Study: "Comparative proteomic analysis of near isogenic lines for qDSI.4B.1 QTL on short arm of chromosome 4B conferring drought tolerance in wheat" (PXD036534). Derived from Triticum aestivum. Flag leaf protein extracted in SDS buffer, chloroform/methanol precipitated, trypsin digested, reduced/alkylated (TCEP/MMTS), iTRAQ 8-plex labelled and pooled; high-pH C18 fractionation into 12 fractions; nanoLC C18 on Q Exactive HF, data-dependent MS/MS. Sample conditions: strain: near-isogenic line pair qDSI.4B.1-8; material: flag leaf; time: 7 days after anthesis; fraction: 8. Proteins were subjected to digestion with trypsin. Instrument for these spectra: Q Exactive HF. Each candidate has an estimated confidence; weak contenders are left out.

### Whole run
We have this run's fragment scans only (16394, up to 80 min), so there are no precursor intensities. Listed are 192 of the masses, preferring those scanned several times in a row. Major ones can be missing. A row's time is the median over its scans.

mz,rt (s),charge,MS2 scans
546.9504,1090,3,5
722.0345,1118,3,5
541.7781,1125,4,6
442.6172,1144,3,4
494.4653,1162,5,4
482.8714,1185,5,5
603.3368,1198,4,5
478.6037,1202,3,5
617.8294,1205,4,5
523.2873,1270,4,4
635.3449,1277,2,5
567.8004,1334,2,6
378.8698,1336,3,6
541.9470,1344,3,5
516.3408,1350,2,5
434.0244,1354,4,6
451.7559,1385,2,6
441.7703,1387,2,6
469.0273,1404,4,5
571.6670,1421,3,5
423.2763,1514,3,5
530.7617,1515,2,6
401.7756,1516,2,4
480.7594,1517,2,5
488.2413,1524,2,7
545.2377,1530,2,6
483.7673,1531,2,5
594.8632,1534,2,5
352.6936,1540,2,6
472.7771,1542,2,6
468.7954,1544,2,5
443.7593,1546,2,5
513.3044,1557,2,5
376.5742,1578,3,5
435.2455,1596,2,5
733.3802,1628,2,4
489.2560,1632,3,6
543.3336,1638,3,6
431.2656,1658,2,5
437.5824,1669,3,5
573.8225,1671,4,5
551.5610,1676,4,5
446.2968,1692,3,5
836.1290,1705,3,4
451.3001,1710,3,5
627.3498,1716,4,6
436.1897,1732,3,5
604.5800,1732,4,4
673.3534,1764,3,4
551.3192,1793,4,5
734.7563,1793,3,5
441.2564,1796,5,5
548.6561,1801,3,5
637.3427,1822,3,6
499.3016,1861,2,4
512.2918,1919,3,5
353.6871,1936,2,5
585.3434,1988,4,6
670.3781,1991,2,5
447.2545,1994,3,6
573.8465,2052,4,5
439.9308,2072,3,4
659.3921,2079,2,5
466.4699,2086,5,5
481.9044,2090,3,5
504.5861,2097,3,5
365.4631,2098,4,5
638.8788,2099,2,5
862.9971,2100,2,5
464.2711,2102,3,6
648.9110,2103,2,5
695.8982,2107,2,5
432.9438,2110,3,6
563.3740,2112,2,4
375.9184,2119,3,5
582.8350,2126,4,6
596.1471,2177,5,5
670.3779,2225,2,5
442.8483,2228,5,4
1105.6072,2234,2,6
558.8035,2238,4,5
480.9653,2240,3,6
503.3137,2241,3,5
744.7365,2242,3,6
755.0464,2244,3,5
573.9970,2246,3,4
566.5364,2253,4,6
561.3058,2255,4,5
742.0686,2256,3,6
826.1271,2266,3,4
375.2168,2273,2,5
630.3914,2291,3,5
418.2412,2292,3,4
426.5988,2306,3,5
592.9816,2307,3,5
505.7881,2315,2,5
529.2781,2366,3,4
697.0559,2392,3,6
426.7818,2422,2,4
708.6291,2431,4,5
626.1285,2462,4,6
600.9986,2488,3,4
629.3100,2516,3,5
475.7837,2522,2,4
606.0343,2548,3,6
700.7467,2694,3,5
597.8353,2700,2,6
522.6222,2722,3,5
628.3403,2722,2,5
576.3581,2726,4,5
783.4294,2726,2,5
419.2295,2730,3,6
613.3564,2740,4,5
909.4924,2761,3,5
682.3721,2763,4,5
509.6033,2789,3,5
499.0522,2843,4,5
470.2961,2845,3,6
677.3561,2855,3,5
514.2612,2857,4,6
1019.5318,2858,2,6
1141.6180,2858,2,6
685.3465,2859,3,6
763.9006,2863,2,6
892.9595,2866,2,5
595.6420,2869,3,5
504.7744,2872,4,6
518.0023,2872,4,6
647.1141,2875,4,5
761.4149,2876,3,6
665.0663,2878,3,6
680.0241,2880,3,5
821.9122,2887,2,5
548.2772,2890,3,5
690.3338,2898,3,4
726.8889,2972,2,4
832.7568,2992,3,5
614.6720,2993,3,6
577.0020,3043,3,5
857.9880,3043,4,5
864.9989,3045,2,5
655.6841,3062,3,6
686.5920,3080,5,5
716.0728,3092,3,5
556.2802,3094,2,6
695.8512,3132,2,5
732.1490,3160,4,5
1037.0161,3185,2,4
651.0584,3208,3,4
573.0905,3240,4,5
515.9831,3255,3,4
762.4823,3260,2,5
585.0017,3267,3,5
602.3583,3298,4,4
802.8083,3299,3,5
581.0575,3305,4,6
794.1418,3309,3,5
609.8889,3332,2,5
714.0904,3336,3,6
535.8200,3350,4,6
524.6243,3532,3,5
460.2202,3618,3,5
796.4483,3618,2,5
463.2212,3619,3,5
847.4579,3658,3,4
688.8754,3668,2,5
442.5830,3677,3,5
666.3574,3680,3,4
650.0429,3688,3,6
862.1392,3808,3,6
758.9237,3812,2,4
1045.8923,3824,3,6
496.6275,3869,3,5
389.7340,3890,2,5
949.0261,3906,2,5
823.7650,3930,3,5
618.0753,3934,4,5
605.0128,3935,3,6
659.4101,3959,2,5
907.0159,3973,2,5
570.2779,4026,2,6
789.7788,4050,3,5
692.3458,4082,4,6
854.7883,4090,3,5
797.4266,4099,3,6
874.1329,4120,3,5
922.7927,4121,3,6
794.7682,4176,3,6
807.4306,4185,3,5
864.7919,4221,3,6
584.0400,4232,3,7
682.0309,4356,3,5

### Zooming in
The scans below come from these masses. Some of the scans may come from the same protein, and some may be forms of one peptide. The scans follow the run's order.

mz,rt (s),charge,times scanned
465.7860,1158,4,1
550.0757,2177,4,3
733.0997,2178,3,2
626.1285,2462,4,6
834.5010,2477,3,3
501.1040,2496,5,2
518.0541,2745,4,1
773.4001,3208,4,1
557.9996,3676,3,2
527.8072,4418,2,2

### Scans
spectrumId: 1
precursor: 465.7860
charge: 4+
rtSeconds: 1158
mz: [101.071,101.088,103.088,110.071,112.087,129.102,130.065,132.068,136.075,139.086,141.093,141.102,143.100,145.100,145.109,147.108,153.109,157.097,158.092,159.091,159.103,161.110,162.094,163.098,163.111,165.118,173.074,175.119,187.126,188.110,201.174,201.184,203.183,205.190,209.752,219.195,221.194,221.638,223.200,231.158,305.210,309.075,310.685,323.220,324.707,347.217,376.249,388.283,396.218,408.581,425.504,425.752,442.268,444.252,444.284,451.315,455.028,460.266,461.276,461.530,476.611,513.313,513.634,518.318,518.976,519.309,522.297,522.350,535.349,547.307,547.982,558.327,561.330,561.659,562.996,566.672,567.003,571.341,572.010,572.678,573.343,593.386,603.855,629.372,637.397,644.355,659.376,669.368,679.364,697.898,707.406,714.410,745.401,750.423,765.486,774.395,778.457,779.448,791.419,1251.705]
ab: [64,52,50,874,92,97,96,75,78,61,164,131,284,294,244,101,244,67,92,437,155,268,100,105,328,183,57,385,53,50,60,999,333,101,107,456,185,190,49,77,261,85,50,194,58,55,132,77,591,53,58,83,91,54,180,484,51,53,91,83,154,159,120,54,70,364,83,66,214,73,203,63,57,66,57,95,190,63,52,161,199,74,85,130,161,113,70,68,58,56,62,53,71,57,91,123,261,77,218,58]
Possible sequences:
- (+304.21)-RNTDK(+304.21)WK(+304.21), 55%
From: Ribulose bisphosphate carboxylase/oxygenase activase, chloroplastic (CFC21_052578, A0A9R1G912), if the peptide is right
Assignments: 451.315: y1, 637.397: y2, 535.349: y3 2+, 231.158: b1 2+, 791.419: b4, 396.218: b4 2+, 408.581: b5 3+, 310.685: y2-NH3 2+, 558.327: b2-NH3, 659.376: b3-NH3, 774.395: b4-NH3, 603.855: b5-NH3 2+, 461.276: p-H2O 4+, 461.530: p-NH3 4+, 112.087: R-NH3 immonium, 159.091: W immonium, 305.210: whole tag

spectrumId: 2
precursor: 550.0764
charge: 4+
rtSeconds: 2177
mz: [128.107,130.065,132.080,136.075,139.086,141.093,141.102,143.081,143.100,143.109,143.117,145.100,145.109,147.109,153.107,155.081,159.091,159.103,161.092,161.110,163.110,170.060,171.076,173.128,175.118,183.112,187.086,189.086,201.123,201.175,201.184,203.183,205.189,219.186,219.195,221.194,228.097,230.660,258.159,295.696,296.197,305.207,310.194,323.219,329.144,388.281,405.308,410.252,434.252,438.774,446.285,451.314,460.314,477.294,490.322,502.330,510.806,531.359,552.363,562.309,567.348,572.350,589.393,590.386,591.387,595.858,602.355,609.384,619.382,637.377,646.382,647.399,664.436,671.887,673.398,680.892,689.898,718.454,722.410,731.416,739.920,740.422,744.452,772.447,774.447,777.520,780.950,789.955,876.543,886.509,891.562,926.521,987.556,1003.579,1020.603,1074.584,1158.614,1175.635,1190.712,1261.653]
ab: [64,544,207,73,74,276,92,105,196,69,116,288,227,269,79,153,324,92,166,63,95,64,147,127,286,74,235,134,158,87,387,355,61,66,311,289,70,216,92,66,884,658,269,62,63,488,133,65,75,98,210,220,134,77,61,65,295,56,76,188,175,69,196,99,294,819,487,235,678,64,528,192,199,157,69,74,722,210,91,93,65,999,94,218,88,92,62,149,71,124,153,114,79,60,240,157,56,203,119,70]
Possible sequences:
- K(+304.21)WVTSTGIENIGK(+304.21)R, 98%
From: a variant or close relative of Ribulose bisphosphate carboxylase/oxygenase activase, chloroplastic (CFC21_052578, A0A9R1G912)
Assignments: 175.118: y1, 664.436: y3, 777.520: y4, 891.562: y5, 446.285: y5 2+, 1020.603: y6, 510.806: y6 2+, 567.348: y7 2+, 1190.712: y8, 595.858: y8 2+, 646.382: y9 2+, 689.898: y10 2+, 740.422: y11 2+, 789.955: y12 2+, 619.382: b2, 310.194: b2 2+, 718.454: b3, 410.252: b4 2+, 590.386: y2-NH3, 295.696: y2-NH3 2+, 1003.579: y6-NH3, 637.377: y9-H2O 2+, 680.892: y10-H2O 2+, 731.416: y11-H2O 2+, 780.950: y12-H2O 2+, 602.355: b2-NH3, 405.308: a1, 591.387: a2, 161.092: internal TS-CO, 171.076: internal TS-H2O, 173.128: internal VT-CO, 183.112: internal VT-H2O, 189.086: internal TS, 201.123: internal VT, 490.322: internal GK(+304.21), 159.091: W immonium

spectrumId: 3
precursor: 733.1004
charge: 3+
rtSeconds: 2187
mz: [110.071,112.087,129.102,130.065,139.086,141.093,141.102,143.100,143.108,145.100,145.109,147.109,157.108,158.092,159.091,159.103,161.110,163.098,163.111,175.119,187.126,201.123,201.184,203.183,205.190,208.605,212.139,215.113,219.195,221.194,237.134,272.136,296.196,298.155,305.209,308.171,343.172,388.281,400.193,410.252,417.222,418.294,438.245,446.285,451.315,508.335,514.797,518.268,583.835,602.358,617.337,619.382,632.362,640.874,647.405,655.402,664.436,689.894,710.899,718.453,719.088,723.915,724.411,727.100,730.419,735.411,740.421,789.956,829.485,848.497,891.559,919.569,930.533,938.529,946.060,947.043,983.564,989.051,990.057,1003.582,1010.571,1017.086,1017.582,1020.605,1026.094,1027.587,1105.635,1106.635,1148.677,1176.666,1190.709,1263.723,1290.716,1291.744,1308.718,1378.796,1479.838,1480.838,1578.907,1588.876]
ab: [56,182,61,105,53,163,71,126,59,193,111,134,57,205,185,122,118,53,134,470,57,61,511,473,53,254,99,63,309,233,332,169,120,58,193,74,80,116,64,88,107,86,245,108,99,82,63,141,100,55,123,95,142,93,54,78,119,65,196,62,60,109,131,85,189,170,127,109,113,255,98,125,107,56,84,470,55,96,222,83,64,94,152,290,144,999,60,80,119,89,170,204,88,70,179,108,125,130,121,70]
Same neutral mass as scan 2, at another charge and at about the same time. A modification may sit on another residue here, which would move the fragments between the two sites. The peaks in common include that scan's y3, y5, y5 2+, y6, y8, y10 2+, y11 2+ and y12 2+.
Possible sequences:
- (+304.21)-KWVTSTGIENIGK(+304.21)R, 90%
- K(+304.21)WVTSTGIENIGK(+304.21)R, 5%
From: a variant or close relative of Ribulose bisphosphate carboxylase/oxygenase activase, chloroplastic (CFC21_052578, A0A9R1G912)
Assignments, assuming the first: 175.119: y1, 664.436: y3, 891.559: y5, 446.285: y5 2+, 1020.605: y6, 1190.709: y8, 1291.744: y9, 1378.796: y10, 689.894: y10 2+, 1479.838: y11, 740.421: y11 2+, 1578.907: y12, 789.956: y12 2+, 619.382: b2, 718.453: b3, 410.252: b4 2+, 157.108: y1-H2O, 158.092: y1-NH3, 647.405: y3-NH3, 1003.582: y6-NH3, 602.358: b2-NH3, 727.100: p-H2O 3+, 112.087: R-NH3 immonium, 159.091: W immonium, 305.209: whole tag, 1480.838: y11 iso1

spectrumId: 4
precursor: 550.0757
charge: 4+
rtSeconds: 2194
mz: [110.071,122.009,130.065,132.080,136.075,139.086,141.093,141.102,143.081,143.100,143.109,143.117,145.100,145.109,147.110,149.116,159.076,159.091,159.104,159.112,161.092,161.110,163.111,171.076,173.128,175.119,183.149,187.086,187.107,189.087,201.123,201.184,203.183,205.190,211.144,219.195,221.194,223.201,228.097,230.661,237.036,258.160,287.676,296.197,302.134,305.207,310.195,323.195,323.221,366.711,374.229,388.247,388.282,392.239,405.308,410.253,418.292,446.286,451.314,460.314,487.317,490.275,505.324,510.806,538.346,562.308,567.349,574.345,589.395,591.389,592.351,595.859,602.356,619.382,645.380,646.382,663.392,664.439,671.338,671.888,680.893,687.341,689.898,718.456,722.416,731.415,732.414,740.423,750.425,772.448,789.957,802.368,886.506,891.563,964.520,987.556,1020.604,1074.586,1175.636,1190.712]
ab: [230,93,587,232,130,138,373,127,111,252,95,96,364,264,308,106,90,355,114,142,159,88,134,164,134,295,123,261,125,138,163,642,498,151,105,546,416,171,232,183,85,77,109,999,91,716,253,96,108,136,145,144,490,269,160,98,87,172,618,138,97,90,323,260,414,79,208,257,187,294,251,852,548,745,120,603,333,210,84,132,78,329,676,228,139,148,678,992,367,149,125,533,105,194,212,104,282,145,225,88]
Same precursor as scan 2 and at about the same time. Shared peaks include scan 2's y6 2+, y7 2+, y8, y8 2+, y9 2+, y10 2+, y11 2+ and y12 2+.
Possible sequences:
- K(+304.21)WVTSTGIENIGK(+304.21)R, 98%
From: a variant or close relative of Ribulose bisphosphate carboxylase/oxygenase activase, chloroplastic (CFC21_052578, A0A9R1G912)
Assignments: 175.119: y1, 664.439: y3, 891.563: y5, 446.286: y5 2+, 1020.604: y6, 510.806: y6 2+, 567.349: y7 2+, 1190.712: y8, 595.859: y8 2+, 646.382: y9 2+, 689.898: y10 2+, 740.423: y11 2+, 789.957: y12 2+, 619.382: b2, 310.195: b2 2+, 718.456: b3, 410.253: b4 2+, 680.893: y10-H2O 2+, 731.415: y11-H2O 2+, 602.356: b2-NH3, 405.308: a1, 591.389: a2, 159.091: W immonium

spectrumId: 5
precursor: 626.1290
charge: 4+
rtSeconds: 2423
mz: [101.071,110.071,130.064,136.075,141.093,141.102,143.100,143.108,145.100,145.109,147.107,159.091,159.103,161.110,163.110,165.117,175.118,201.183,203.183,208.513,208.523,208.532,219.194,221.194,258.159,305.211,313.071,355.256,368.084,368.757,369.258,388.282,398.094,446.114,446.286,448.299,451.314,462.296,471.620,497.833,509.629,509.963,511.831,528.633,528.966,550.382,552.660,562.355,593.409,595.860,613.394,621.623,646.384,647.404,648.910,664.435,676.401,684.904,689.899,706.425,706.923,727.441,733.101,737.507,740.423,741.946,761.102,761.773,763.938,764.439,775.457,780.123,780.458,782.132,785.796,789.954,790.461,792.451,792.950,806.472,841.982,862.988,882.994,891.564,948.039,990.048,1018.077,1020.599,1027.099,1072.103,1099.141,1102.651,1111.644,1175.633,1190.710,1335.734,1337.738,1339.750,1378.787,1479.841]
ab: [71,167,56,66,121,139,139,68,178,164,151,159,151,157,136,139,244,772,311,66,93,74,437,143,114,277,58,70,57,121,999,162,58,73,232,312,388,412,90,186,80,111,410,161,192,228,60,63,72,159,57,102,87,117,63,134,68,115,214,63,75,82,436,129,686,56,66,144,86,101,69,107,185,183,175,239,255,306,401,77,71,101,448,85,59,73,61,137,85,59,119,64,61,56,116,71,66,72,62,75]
Relative to scan 3, this peptide measures about 304.21 Da heavier. Recurring here: scan 3's y5 2+, y6, y8, y10, y10 2+, y11, y11 2+ and y12 2+. Shifted by that mass, divided by the ion's charge: that scan's b4 2+ to 562.355.
Possible sequences:
- (+304.21)-K(+304.21)WVTSTGIENIGK(+304.21)R, 99%
From: a variant or close relative of Ribulose bisphosphate carboxylase/oxygenase activase, chloroplastic (CFC21_052578, A0A9R1G912)
Assignments: 175.118: y1, 664.435: y3, 891.564: y5, 446.286: y5 2+, 1020.599: y6, 1190.710: y8, 595.860: y8 2+, 646.384: y9 2+, 1378.787: y10, 689.899: y10 2+, 1479.841: y11, 740.423: y11 2+, 789.954: y12 2+, 882.994: y13 2+, 737.507: b1, 369.258: b1 2+, 462.296: b2 2+, 511.831: b3 2+, 562.355: b4 2+, 684.904: b7 2+, 862.988: b10 2+, 948.039: b12 2+, 647.404: y3-NH3, 676.401: b7-NH3 2+, 621.623: p-H2O 4+, 159.091: W immonium, 305.211: whole tag, 790.461: y12 2+ iso1

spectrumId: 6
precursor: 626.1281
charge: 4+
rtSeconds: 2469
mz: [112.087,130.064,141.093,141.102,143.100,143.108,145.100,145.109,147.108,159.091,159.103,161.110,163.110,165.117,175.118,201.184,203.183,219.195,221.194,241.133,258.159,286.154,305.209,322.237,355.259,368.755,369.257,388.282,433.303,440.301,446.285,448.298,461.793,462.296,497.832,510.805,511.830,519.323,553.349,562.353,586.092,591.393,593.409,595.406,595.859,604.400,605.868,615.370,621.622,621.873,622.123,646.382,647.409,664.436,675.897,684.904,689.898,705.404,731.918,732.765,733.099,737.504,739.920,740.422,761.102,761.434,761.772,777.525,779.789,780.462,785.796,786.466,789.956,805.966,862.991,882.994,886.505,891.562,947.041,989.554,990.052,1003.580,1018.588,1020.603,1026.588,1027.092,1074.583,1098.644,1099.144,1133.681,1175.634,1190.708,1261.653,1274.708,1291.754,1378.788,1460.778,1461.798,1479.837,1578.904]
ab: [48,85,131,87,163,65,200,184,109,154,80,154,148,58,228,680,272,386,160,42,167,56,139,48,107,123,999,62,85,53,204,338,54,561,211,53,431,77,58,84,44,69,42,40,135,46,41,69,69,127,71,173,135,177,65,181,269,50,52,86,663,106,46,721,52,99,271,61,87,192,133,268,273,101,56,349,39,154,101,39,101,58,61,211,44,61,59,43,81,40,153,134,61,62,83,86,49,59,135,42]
Same precursor as scan 5. Shared peaks include scan 5's y8 2+, y9 2+, y10, y10 2+, y11, y11 2+, y12 2+ and y13 2+.
Possible sequences:
- (+304.21)-K(+304.21)WVTSTGIENIGK(+304.21)R, 99%
From: a variant or close relative of Ribulose bisphosphate carboxylase/oxygenase activase, chloroplastic (CFC21_052578, A0A9R1G912)
Assignments: 175.118: y1, 664.436: y3, 777.525: y4, 891.562: y5, 446.285: y5 2+, 1020.603: y6, 510.805: y6 2+, 1133.681: y7, 1190.708: y8, 595.859: y8 2+, 1291.754: y9, 646.382: y9 2+, 1378.788: y10, 689.898: y10 2+, 1479.837: y11, 740.422: y11 2+, 1578.904: y12, 789.956: y12 2+, 882.994: y13 2+, 737.504: b1, 369.257: b1 2+, 462.296: b2 2+, 511.830: b3 2+, 562.353: b4 2+, 605.868: b5 2+, 684.904: b7 2+, 805.966: b9 2+, 862.991: b10 2+, 647.409: y3-NH3, 1003.580: y6-NH3, 553.349: b4-H2O 2+, 675.897: b7-H2O 2+, 621.622: p-H2O 4+, 621.873: p-NH3 4+, 258.159: internal WV-CO, 286.154: internal WV, 112.087: R-NH3 immonium, 159.091: W immonium, 305.209: whole tag, 622.123: p-NH3 4+ iso1

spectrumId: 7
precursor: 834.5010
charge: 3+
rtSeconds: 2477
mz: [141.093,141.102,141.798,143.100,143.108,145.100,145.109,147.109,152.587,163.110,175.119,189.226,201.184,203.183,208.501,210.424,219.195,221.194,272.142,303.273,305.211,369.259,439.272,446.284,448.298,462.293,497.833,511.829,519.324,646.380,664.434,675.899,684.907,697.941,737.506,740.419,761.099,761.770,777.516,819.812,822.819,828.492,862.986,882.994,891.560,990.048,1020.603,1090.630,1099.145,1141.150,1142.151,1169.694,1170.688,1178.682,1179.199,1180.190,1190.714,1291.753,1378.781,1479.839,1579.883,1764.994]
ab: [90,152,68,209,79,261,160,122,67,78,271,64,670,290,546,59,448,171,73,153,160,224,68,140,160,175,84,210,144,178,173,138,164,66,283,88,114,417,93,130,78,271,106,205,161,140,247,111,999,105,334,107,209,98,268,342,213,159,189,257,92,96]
The same neutral mass as scan 6, in a different charge state and at about the same time. Recurring here: that scan's y6, y8, y9, y9 2+, y10, y11, y11 2+ and y13 2+.
Possible sequences:
- (+304.21)-K(+304.21)WVTSTGIENIGK(+304.21)R, 99%
From: a variant or close relative of Ribulose bisphosphate carboxylase/oxygenase activase, chloroplastic (CFC21_052578, A0A9R1G912)
Assignments: 175.119: y1, 664.434: y3, 777.516: y4, 891.560: y5, 446.284: y5 2+, 1020.603: y6, 1190.714: y8, 1291.753: y9, 646.380: y9 2+, 1378.781: y10, 1479.839: y11, 740.419: y11 2+, 1764.994: y13, 882.994: y13 2+, 737.506: b1, 369.259: b1 2+, 462.293: b2 2+, 511.829: b3 2+, 684.907: b7 2+, 862.986: b10 2+, 675.899: b7-H2O 2+, 828.492: p-H2O 3+, 305.211: whole tag

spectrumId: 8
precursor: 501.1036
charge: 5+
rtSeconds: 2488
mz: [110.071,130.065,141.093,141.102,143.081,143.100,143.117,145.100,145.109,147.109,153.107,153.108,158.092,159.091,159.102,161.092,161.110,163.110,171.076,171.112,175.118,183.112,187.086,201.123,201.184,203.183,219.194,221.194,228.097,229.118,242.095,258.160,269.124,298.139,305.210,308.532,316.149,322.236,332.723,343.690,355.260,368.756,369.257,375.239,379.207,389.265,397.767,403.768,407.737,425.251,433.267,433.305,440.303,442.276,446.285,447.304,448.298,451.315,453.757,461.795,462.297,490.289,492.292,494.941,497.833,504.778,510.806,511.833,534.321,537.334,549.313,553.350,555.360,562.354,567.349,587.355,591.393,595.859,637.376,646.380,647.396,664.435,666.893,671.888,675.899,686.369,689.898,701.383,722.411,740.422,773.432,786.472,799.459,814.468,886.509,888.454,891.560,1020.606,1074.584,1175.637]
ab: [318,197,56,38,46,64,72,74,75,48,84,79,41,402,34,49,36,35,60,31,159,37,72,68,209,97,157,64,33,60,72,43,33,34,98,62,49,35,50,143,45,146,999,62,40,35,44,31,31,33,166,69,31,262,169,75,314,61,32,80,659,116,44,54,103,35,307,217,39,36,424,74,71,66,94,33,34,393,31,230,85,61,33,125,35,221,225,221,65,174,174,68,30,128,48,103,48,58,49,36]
The same neutral mass as scan 7, at another charge and at about the same time. Recurring here: that scan's b3 2+, y1, y3, y5, y5 2+, y6, y9 2+ and y11 2+.
Possible sequences:
- (+304.21)-K(+304.21)WVTSTGIENIGK(+304.21)R, 99%
From: a variant or close relative of Ribulose bisphosphate carboxylase/oxygenase activase, chloroplastic (CFC21_052578, A0A9R1G912)
Assignments: 175.118: y1, 664.435: y3, 332.723: y3 2+, 389.265: y4 2+, 891.560: y5, 446.285: y5 2+, 1020.606: y6, 510.806: y6 2+, 567.349: y7 2+, 595.859: y8 2+, 646.380: y9 2+, 689.898: y10 2+, 740.422: y11 2+, 369.257: b1 2+, 462.297: b2 2+, 511.833: b3 2+, 562.354: b4 2+, 158.092: y1-NH3, 637.376: y9-H2O 2+, 553.350: b4-H2O 2+, 647.396: b6-H2O 2+, 675.899: b7-H2O 2+, 143.117: internal GI-CO, 171.112: internal GI, 183.112: internal VT-H2O, 201.123: internal VT, 159.091: W immonium, 305.210: whole tag
Likely interfering peptide: (+304.21)-QGPNLHGLFGR (3+, m/z 500.62): 379.207: y3, 490.289: b2, 492.292: y4, 549.313: y5, 686.369: y6, 701.383: b4, 799.459: y7, 814.468: b5

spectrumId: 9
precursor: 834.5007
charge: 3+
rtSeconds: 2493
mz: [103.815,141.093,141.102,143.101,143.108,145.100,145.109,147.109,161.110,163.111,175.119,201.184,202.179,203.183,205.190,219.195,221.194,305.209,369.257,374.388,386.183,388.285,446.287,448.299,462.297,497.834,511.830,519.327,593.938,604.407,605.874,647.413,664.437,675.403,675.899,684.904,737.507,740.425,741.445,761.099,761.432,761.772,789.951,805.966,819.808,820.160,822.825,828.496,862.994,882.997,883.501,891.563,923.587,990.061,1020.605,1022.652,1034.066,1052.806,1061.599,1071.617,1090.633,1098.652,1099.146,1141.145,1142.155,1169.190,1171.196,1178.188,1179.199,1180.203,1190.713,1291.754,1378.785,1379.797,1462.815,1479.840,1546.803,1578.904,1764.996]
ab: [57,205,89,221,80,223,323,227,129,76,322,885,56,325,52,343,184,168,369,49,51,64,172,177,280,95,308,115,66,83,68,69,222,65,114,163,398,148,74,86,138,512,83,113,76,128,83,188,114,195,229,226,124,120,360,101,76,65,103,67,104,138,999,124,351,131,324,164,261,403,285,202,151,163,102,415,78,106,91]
The same precursor as scan 7 and at about the same time. Shared peaks include scan 7's y6, y8, y9, y10, y11, y11 2+, y13 and y13 2+.
Possible sequences:
- (+304.21)-K(+304.21)WVTSTGIENIGK(+304.21)R, 99%
From: a variant or close relative of Ribulose bisphosphate carboxylase/oxygenase activase, chloroplastic (CFC21_052578, A0A9R1G912)
Assignments: 175.119: y1, 664.437: y3, 891.563: y5, 446.287: y5 2+, 1020.605: y6, 1190.713: y8, 1291.754: y9, 1378.785: y10, 1479.840: y11, 740.425: y11 2+, 1578.904: y12, 789.951: y12 2+, 1764.996: y13, 882.997: y13 2+, 737.507: b1, 369.257: b1 2+, 923.587: b2, 462.297: b2 2+, 1022.652: b3, 511.830: b3 2+, 605.874: b5 2+, 684.904: b7 2+, 741.445: b8 2+, 805.966: b9 2+, 862.994: b10 2+, 647.413: y3-NH3, 1462.815: y11-NH3, 675.899: b7-H2O 2+, 828.496: p-H2O 3+, 305.209: whole tag, 883.501: y13 2+ iso1, 1379.797: y10 iso1

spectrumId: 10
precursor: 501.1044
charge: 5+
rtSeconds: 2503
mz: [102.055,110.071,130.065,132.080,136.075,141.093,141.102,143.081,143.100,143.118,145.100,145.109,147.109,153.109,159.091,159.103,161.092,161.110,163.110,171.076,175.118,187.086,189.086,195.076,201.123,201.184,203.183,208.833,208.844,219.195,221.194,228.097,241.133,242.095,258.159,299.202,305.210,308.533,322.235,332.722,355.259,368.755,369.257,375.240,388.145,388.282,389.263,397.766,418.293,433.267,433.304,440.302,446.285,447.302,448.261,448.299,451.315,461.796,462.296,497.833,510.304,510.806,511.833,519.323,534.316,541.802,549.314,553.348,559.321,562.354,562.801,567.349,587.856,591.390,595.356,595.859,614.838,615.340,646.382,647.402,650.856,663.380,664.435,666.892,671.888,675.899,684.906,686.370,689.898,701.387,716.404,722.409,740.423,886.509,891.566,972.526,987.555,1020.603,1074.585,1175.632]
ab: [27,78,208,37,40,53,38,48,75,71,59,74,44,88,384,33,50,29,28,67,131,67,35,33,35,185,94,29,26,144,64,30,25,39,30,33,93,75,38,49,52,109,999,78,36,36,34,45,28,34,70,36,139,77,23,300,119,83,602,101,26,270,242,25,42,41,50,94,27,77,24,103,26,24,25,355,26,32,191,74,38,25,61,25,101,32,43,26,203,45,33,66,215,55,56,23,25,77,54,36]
The same neutral mass as scan 5, in a different charge state. Shared peaks include scan 5's y3, y5, y5 2+, y6, y8 2+, y9 2+, y10 2+ and y11 2+.
Possible sequences:
- (+304.21)-K(+304.21)WVTSTGIENIGK(+304.21)R, 99%
From: a variant or close relative of Ribulose bisphosphate carboxylase/oxygenase activase, chloroplastic (CFC21_052578, A0A9R1G912)
Assignments: 175.118: y1, 664.435: y3, 332.722: y3 2+, 389.263: y4 2+, 891.566: y5, 446.285: y5 2+, 1020.603: y6, 510.806: y6 2+, 567.349: y7 2+, 595.859: y8 2+, 646.382: y9 2+, 689.898: y10 2+, 740.423: y11 2+, 369.257: b1 2+, 462.296: b2 2+, 511.833: b3 2+, 562.354: b4 2+, 684.906: b7 2+, 553.348: b4-H2O 2+, 675.899: b7-H2O 2+, 161.092: internal TS-CO, 171.076: internal TS-H2O, 189.086: internal TS, 201.123: internal VT, 102.055: E immonium, 159.091: W immonium, 305.210: whole tag

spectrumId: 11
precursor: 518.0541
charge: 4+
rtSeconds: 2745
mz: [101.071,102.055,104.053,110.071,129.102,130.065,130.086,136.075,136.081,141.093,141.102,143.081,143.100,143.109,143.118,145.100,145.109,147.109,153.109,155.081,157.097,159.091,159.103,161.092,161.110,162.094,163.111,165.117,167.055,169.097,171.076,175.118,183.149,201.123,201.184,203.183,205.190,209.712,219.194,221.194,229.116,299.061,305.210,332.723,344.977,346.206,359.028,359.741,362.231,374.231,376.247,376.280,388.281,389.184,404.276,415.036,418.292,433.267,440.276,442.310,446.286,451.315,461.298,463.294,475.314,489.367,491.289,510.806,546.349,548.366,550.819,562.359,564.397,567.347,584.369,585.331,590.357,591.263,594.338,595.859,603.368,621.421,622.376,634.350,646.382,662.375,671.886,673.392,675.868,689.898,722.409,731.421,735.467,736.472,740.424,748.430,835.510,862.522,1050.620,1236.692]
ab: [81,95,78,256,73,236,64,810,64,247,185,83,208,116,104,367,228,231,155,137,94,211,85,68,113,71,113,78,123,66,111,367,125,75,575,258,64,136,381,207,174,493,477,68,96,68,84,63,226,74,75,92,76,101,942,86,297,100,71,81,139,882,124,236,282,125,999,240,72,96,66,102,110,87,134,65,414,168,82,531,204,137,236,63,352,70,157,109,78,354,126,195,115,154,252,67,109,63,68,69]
Relative to scan 4, the neutral mass is about 128.09 Da lighter. Shared peaks include that scan's y1, y5 2+, y6 2+, y7 2+, y8 2+, y9 2+, y10 2+ and y11 2+. Moved by the same mass: that scan's b2 to 491.289 (b1 here), b3 to 590.357 (b2 here).
Possible sequences:
- (+304.21)-WVTSTGIENIGK(+304.21)R, 99%
From: a variant or close relative of Ribulose bisphosphate carboxylase/oxygenase activase, chloroplastic (CFC21_052578, A0A9R1G912)
Assignments: 175.118: y1, 332.723: y3 2+, 446.286: y5 2+, 510.806: y6 2+, 567.347: y7 2+, 595.859: y8 2+, 646.382: y9 2+, 689.898: y10 2+, 740.424: y11 2+, 491.289: b1, 590.357: b2, 731.421: y11-H2O 2+, 673.392: b3-H2O, 463.294: a1, 562.359: a2, 102.055: E immonium, 159.091: W immonium, 305.210: whole tag

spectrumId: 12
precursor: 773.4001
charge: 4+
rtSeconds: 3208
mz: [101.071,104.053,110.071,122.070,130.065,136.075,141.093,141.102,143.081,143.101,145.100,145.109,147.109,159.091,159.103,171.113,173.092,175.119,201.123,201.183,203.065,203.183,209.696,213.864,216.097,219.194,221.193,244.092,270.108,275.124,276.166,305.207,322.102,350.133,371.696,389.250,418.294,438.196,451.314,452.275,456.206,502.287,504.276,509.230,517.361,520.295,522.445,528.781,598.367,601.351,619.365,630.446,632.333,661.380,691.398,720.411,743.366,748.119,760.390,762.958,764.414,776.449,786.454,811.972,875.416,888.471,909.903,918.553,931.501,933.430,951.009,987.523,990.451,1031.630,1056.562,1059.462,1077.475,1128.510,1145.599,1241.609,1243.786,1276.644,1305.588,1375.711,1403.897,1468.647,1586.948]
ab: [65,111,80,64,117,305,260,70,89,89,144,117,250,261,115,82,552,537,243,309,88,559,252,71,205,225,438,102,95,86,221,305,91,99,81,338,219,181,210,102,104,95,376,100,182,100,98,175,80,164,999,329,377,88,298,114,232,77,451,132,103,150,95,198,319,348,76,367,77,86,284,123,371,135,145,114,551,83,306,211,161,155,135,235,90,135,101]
Possible sequences:
- NTDK(+304.21)WK(+304.21)GLAYDISDDQQDITR, 99%
From: Ribulose bisphosphate carboxylase/oxygenase activase, chloroplastic (CFC21_052578, A0A9R1G912)
Assignments: 175.119: y1, 276.166: y2, 389.250: y3, 504.276: y4, 632.333: y5, 760.390: y6, 875.416: y7, 990.451: y8, 1077.475: y9, 1305.588: y11, 1468.647: y12, 216.097: b2, 691.398: b6 2+, 776.449: b8 2+, 811.972: b9 2+, 951.009: b11 2+, 743.366: y6-NH3, 371.696: y6-H2O 2+, 1059.462: y9-H2O, 931.501: b5-H2O, 350.133: internal AYD, 101.071: Q immonium, 136.075: Y immonium, 159.091: W immonium

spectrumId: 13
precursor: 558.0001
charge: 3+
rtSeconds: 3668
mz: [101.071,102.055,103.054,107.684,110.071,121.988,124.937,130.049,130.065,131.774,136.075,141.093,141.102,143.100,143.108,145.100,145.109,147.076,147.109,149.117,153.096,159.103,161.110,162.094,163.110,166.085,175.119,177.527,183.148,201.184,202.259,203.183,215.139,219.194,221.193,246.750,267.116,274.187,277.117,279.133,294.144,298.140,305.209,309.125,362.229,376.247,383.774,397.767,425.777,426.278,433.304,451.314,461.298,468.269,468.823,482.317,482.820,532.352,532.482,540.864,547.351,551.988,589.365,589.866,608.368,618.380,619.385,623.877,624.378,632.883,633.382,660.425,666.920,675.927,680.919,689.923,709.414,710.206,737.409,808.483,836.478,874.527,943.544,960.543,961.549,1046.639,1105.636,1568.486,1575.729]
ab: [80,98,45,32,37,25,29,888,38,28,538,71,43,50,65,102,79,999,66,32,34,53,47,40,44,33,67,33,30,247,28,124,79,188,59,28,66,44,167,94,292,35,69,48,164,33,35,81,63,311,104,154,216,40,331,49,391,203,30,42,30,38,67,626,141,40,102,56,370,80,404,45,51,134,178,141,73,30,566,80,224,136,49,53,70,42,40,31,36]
Possible sequences:
- (+304.21)-GK(+304.21)GIVDSLFQ, 99%
From: Ribulose bisphosphate carboxylase/oxygenase activase, chloroplastic (CFC21_052578, A0A9R1G912)
Assignments: 147.076: y1, 294.144: y2, 362.229: b1, 397.767: b2 2+, 426.278: b3 2+, 482.820: b4 2+, 532.352: b5 2+, 589.866: b6 2+, 633.382: b7 2+, 689.923: b8 2+, 130.049: y1-NH3, 277.117: y2-NH3, 624.378: b7-H2O 2+, 680.919: b8-H2O 2+, 551.988: p-H2O 3+, 101.071: Q immonium, 305.209: whole tag

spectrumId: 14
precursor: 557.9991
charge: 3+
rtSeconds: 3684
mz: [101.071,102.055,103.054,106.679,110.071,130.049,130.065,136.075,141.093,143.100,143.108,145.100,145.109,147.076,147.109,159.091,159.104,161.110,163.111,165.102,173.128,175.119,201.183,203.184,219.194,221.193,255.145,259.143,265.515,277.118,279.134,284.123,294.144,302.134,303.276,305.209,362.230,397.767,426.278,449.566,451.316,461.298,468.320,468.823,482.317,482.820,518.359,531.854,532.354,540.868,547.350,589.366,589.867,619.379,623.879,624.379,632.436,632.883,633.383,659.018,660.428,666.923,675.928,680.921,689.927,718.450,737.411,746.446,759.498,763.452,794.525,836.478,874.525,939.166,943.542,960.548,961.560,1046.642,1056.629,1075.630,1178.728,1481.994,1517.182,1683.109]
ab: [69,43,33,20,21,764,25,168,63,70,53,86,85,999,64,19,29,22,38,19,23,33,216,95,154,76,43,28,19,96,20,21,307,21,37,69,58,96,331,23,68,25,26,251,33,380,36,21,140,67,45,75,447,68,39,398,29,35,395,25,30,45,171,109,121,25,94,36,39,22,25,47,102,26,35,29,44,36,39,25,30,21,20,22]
The same precursor as scan 13 and at about the same time. Shared peaks include that scan's b3 2+, b4 2+, b5 2+, b6 2+, b7 2+, b8 2+, y1 and y2.
Possible sequences:
- (+304.21)-GK(+304.21)GIVDSLFQ, 99%
From: Ribulose bisphosphate carboxylase/oxygenase activase, chloroplastic (CFC21_052578, A0A9R1G912)
Assignments: 147.076: y1, 294.144: y2, 362.230: b1, 794.525: b2, 397.767: b2 2+, 426.278: b3 2+, 482.820: b4 2+, 532.354: b5 2+, 1178.728: b6, 589.867: b6 2+, 633.383: b7 2+, 689.927: b8 2+, 763.452: b9 2+, 130.049: y1-NH3, 277.118: y2-NH3, 624.379: b7-H2O 2+, 680.921: b8-H2O 2+, 284.123: internal VDS-H2O, 302.134: internal VDS, 101.071: Q immonium, 305.209: whole tag

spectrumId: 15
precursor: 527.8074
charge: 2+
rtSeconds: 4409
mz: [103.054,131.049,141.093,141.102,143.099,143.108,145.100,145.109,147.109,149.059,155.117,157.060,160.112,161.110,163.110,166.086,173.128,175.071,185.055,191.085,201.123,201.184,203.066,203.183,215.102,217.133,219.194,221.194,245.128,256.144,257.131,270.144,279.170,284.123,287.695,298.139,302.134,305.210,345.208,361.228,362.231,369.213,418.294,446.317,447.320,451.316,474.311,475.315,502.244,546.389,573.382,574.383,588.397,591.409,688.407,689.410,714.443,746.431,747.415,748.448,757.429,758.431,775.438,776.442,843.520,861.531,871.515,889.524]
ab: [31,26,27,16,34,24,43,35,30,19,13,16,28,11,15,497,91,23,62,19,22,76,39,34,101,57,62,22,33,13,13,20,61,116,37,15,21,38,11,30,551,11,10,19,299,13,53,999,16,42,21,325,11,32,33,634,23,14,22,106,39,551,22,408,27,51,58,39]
Possible sequences:
- (+304.21)-GIVDSLF, 99%
From: Ribulose bisphosphate carboxylase/oxygenase activase, chloroplastic (CFC21_052578, A0A9R1G912)
Assignments: 166.086: y1, 279.170: y2, 362.231: b1, 475.315: b2, 574.383: b3, 689.410: b4, 776.442: b5, 889.524: b6, 758.431: b5-H2O, 871.515: b6-H2O, 447.320: a2, 546.389: a3, 748.448: a5, 861.531: a6, 173.128: internal SL-CO, 175.071: internal DS-CO, 185.055: internal DS-H2O, 201.123: internal SL, 203.066: internal DS, 215.102: internal VD, 284.123: internal VDS-H2O, 302.134: internal VDS, 305.210: whole tag

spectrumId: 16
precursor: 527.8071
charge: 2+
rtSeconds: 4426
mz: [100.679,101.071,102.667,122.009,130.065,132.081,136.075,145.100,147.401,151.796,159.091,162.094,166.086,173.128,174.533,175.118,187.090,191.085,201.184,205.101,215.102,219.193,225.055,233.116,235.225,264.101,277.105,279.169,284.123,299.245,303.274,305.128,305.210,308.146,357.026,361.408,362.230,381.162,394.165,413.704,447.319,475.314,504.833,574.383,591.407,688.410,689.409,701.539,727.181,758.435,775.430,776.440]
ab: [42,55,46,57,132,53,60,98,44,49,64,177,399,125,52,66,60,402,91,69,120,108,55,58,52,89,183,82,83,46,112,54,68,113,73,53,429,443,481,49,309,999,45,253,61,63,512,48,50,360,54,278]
The same precursor as scan 15 and at about the same time. Recurring here: that scan's b1, b2, b3, b4, b5, y1 and y2.
Possible sequences:
- (+304.21)-GIVDSLF, 99%
From: Ribulose bisphosphate carboxylase/oxygenase activase, chloroplastic (CFC21_052578, A0A9R1G912)
Assignments: 166.086: y1, 279.169: y2, 362.230: b1, 475.314: b2, 574.383: b3, 689.409: b4, 776.440: b5, 758.435: b5-H2O, 447.319: a2, 215.102: internal VD, 305.210: whole tag

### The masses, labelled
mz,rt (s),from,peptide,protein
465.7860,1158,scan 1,(+304.21)-RNTDK(+304.21)WK(+304.21) (uncertain),"Ribulose bisphosphate carboxylase/oxygenase activase, chloroplastic (A0A9R1G912), if the peptide is right"
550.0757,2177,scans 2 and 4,K(+304.21)WVTSTGIENIGK(+304.21)R,"a variant or close relative of Ribulose bisphosphate carboxylase/oxygenase activase, chloroplastic (A0A9R1G912)"
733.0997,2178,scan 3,(+304.21)-KWVTSTGIENIGK(+304.21)R (site uncertain),"a variant or close relative of Ribulose bisphosphate carboxylase/oxygenase activase, chloroplastic (A0A9R1G912)"
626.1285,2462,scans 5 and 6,(+304.21)-K(+304.21)WVTSTGIENIGK(+304.21)R,"a variant or close relative of Ribulose bisphosphate carboxylase/oxygenase activase, chloroplastic (A0A9R1G912)"
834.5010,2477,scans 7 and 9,(+304.21)-K(+304.21)WVTSTGIENIGK(+304.21)R,"a variant or close relative of Ribulose bisphosphate carboxylase/oxygenase activase, chloroplastic (A0A9R1G912)"
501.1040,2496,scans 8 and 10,(+304.21)-K(+304.21)WVTSTGIENIGK(+304.21)R,"a variant or close relative of Ribulose bisphosphate carboxylase/oxygenase activase, chloroplastic (A0A9R1G912)"
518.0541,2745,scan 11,(+304.21)-WVTSTGIENIGK(+304.21)R,"a variant or close relative of Ribulose bisphosphate carboxylase/oxygenase activase, chloroplastic (A0A9R1G912)"
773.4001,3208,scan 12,NTDK(+304.21)WK(+304.21)GLAYDISDDQQDITR,"Ribulose bisphosphate carboxylase/oxygenase activase, chloroplastic (A0A9R1G912)"
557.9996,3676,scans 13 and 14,(+304.21)-GK(+304.21)GIVDSLFQ,"Ribulose bisphosphate carboxylase/oxygenase activase, chloroplastic (A0A9R1G912)"
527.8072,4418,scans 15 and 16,(+304.21)-GIVDSLF,"Ribulose bisphosphate carboxylase/oxygenase activase, chloroplastic (A0A9R1G912)"

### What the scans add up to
- Scans 2, 3, 4, 5, 6, 7, 8, 9, 10, 11, 12, 13, 14, 15 and 16: 5 peptides of Ribulose bisphosphate carboxylase/oxygenase activase, chloroplastic (CFC21_052578, A0A9R1G912) or of its close relatives. Scan 1 may belong here too.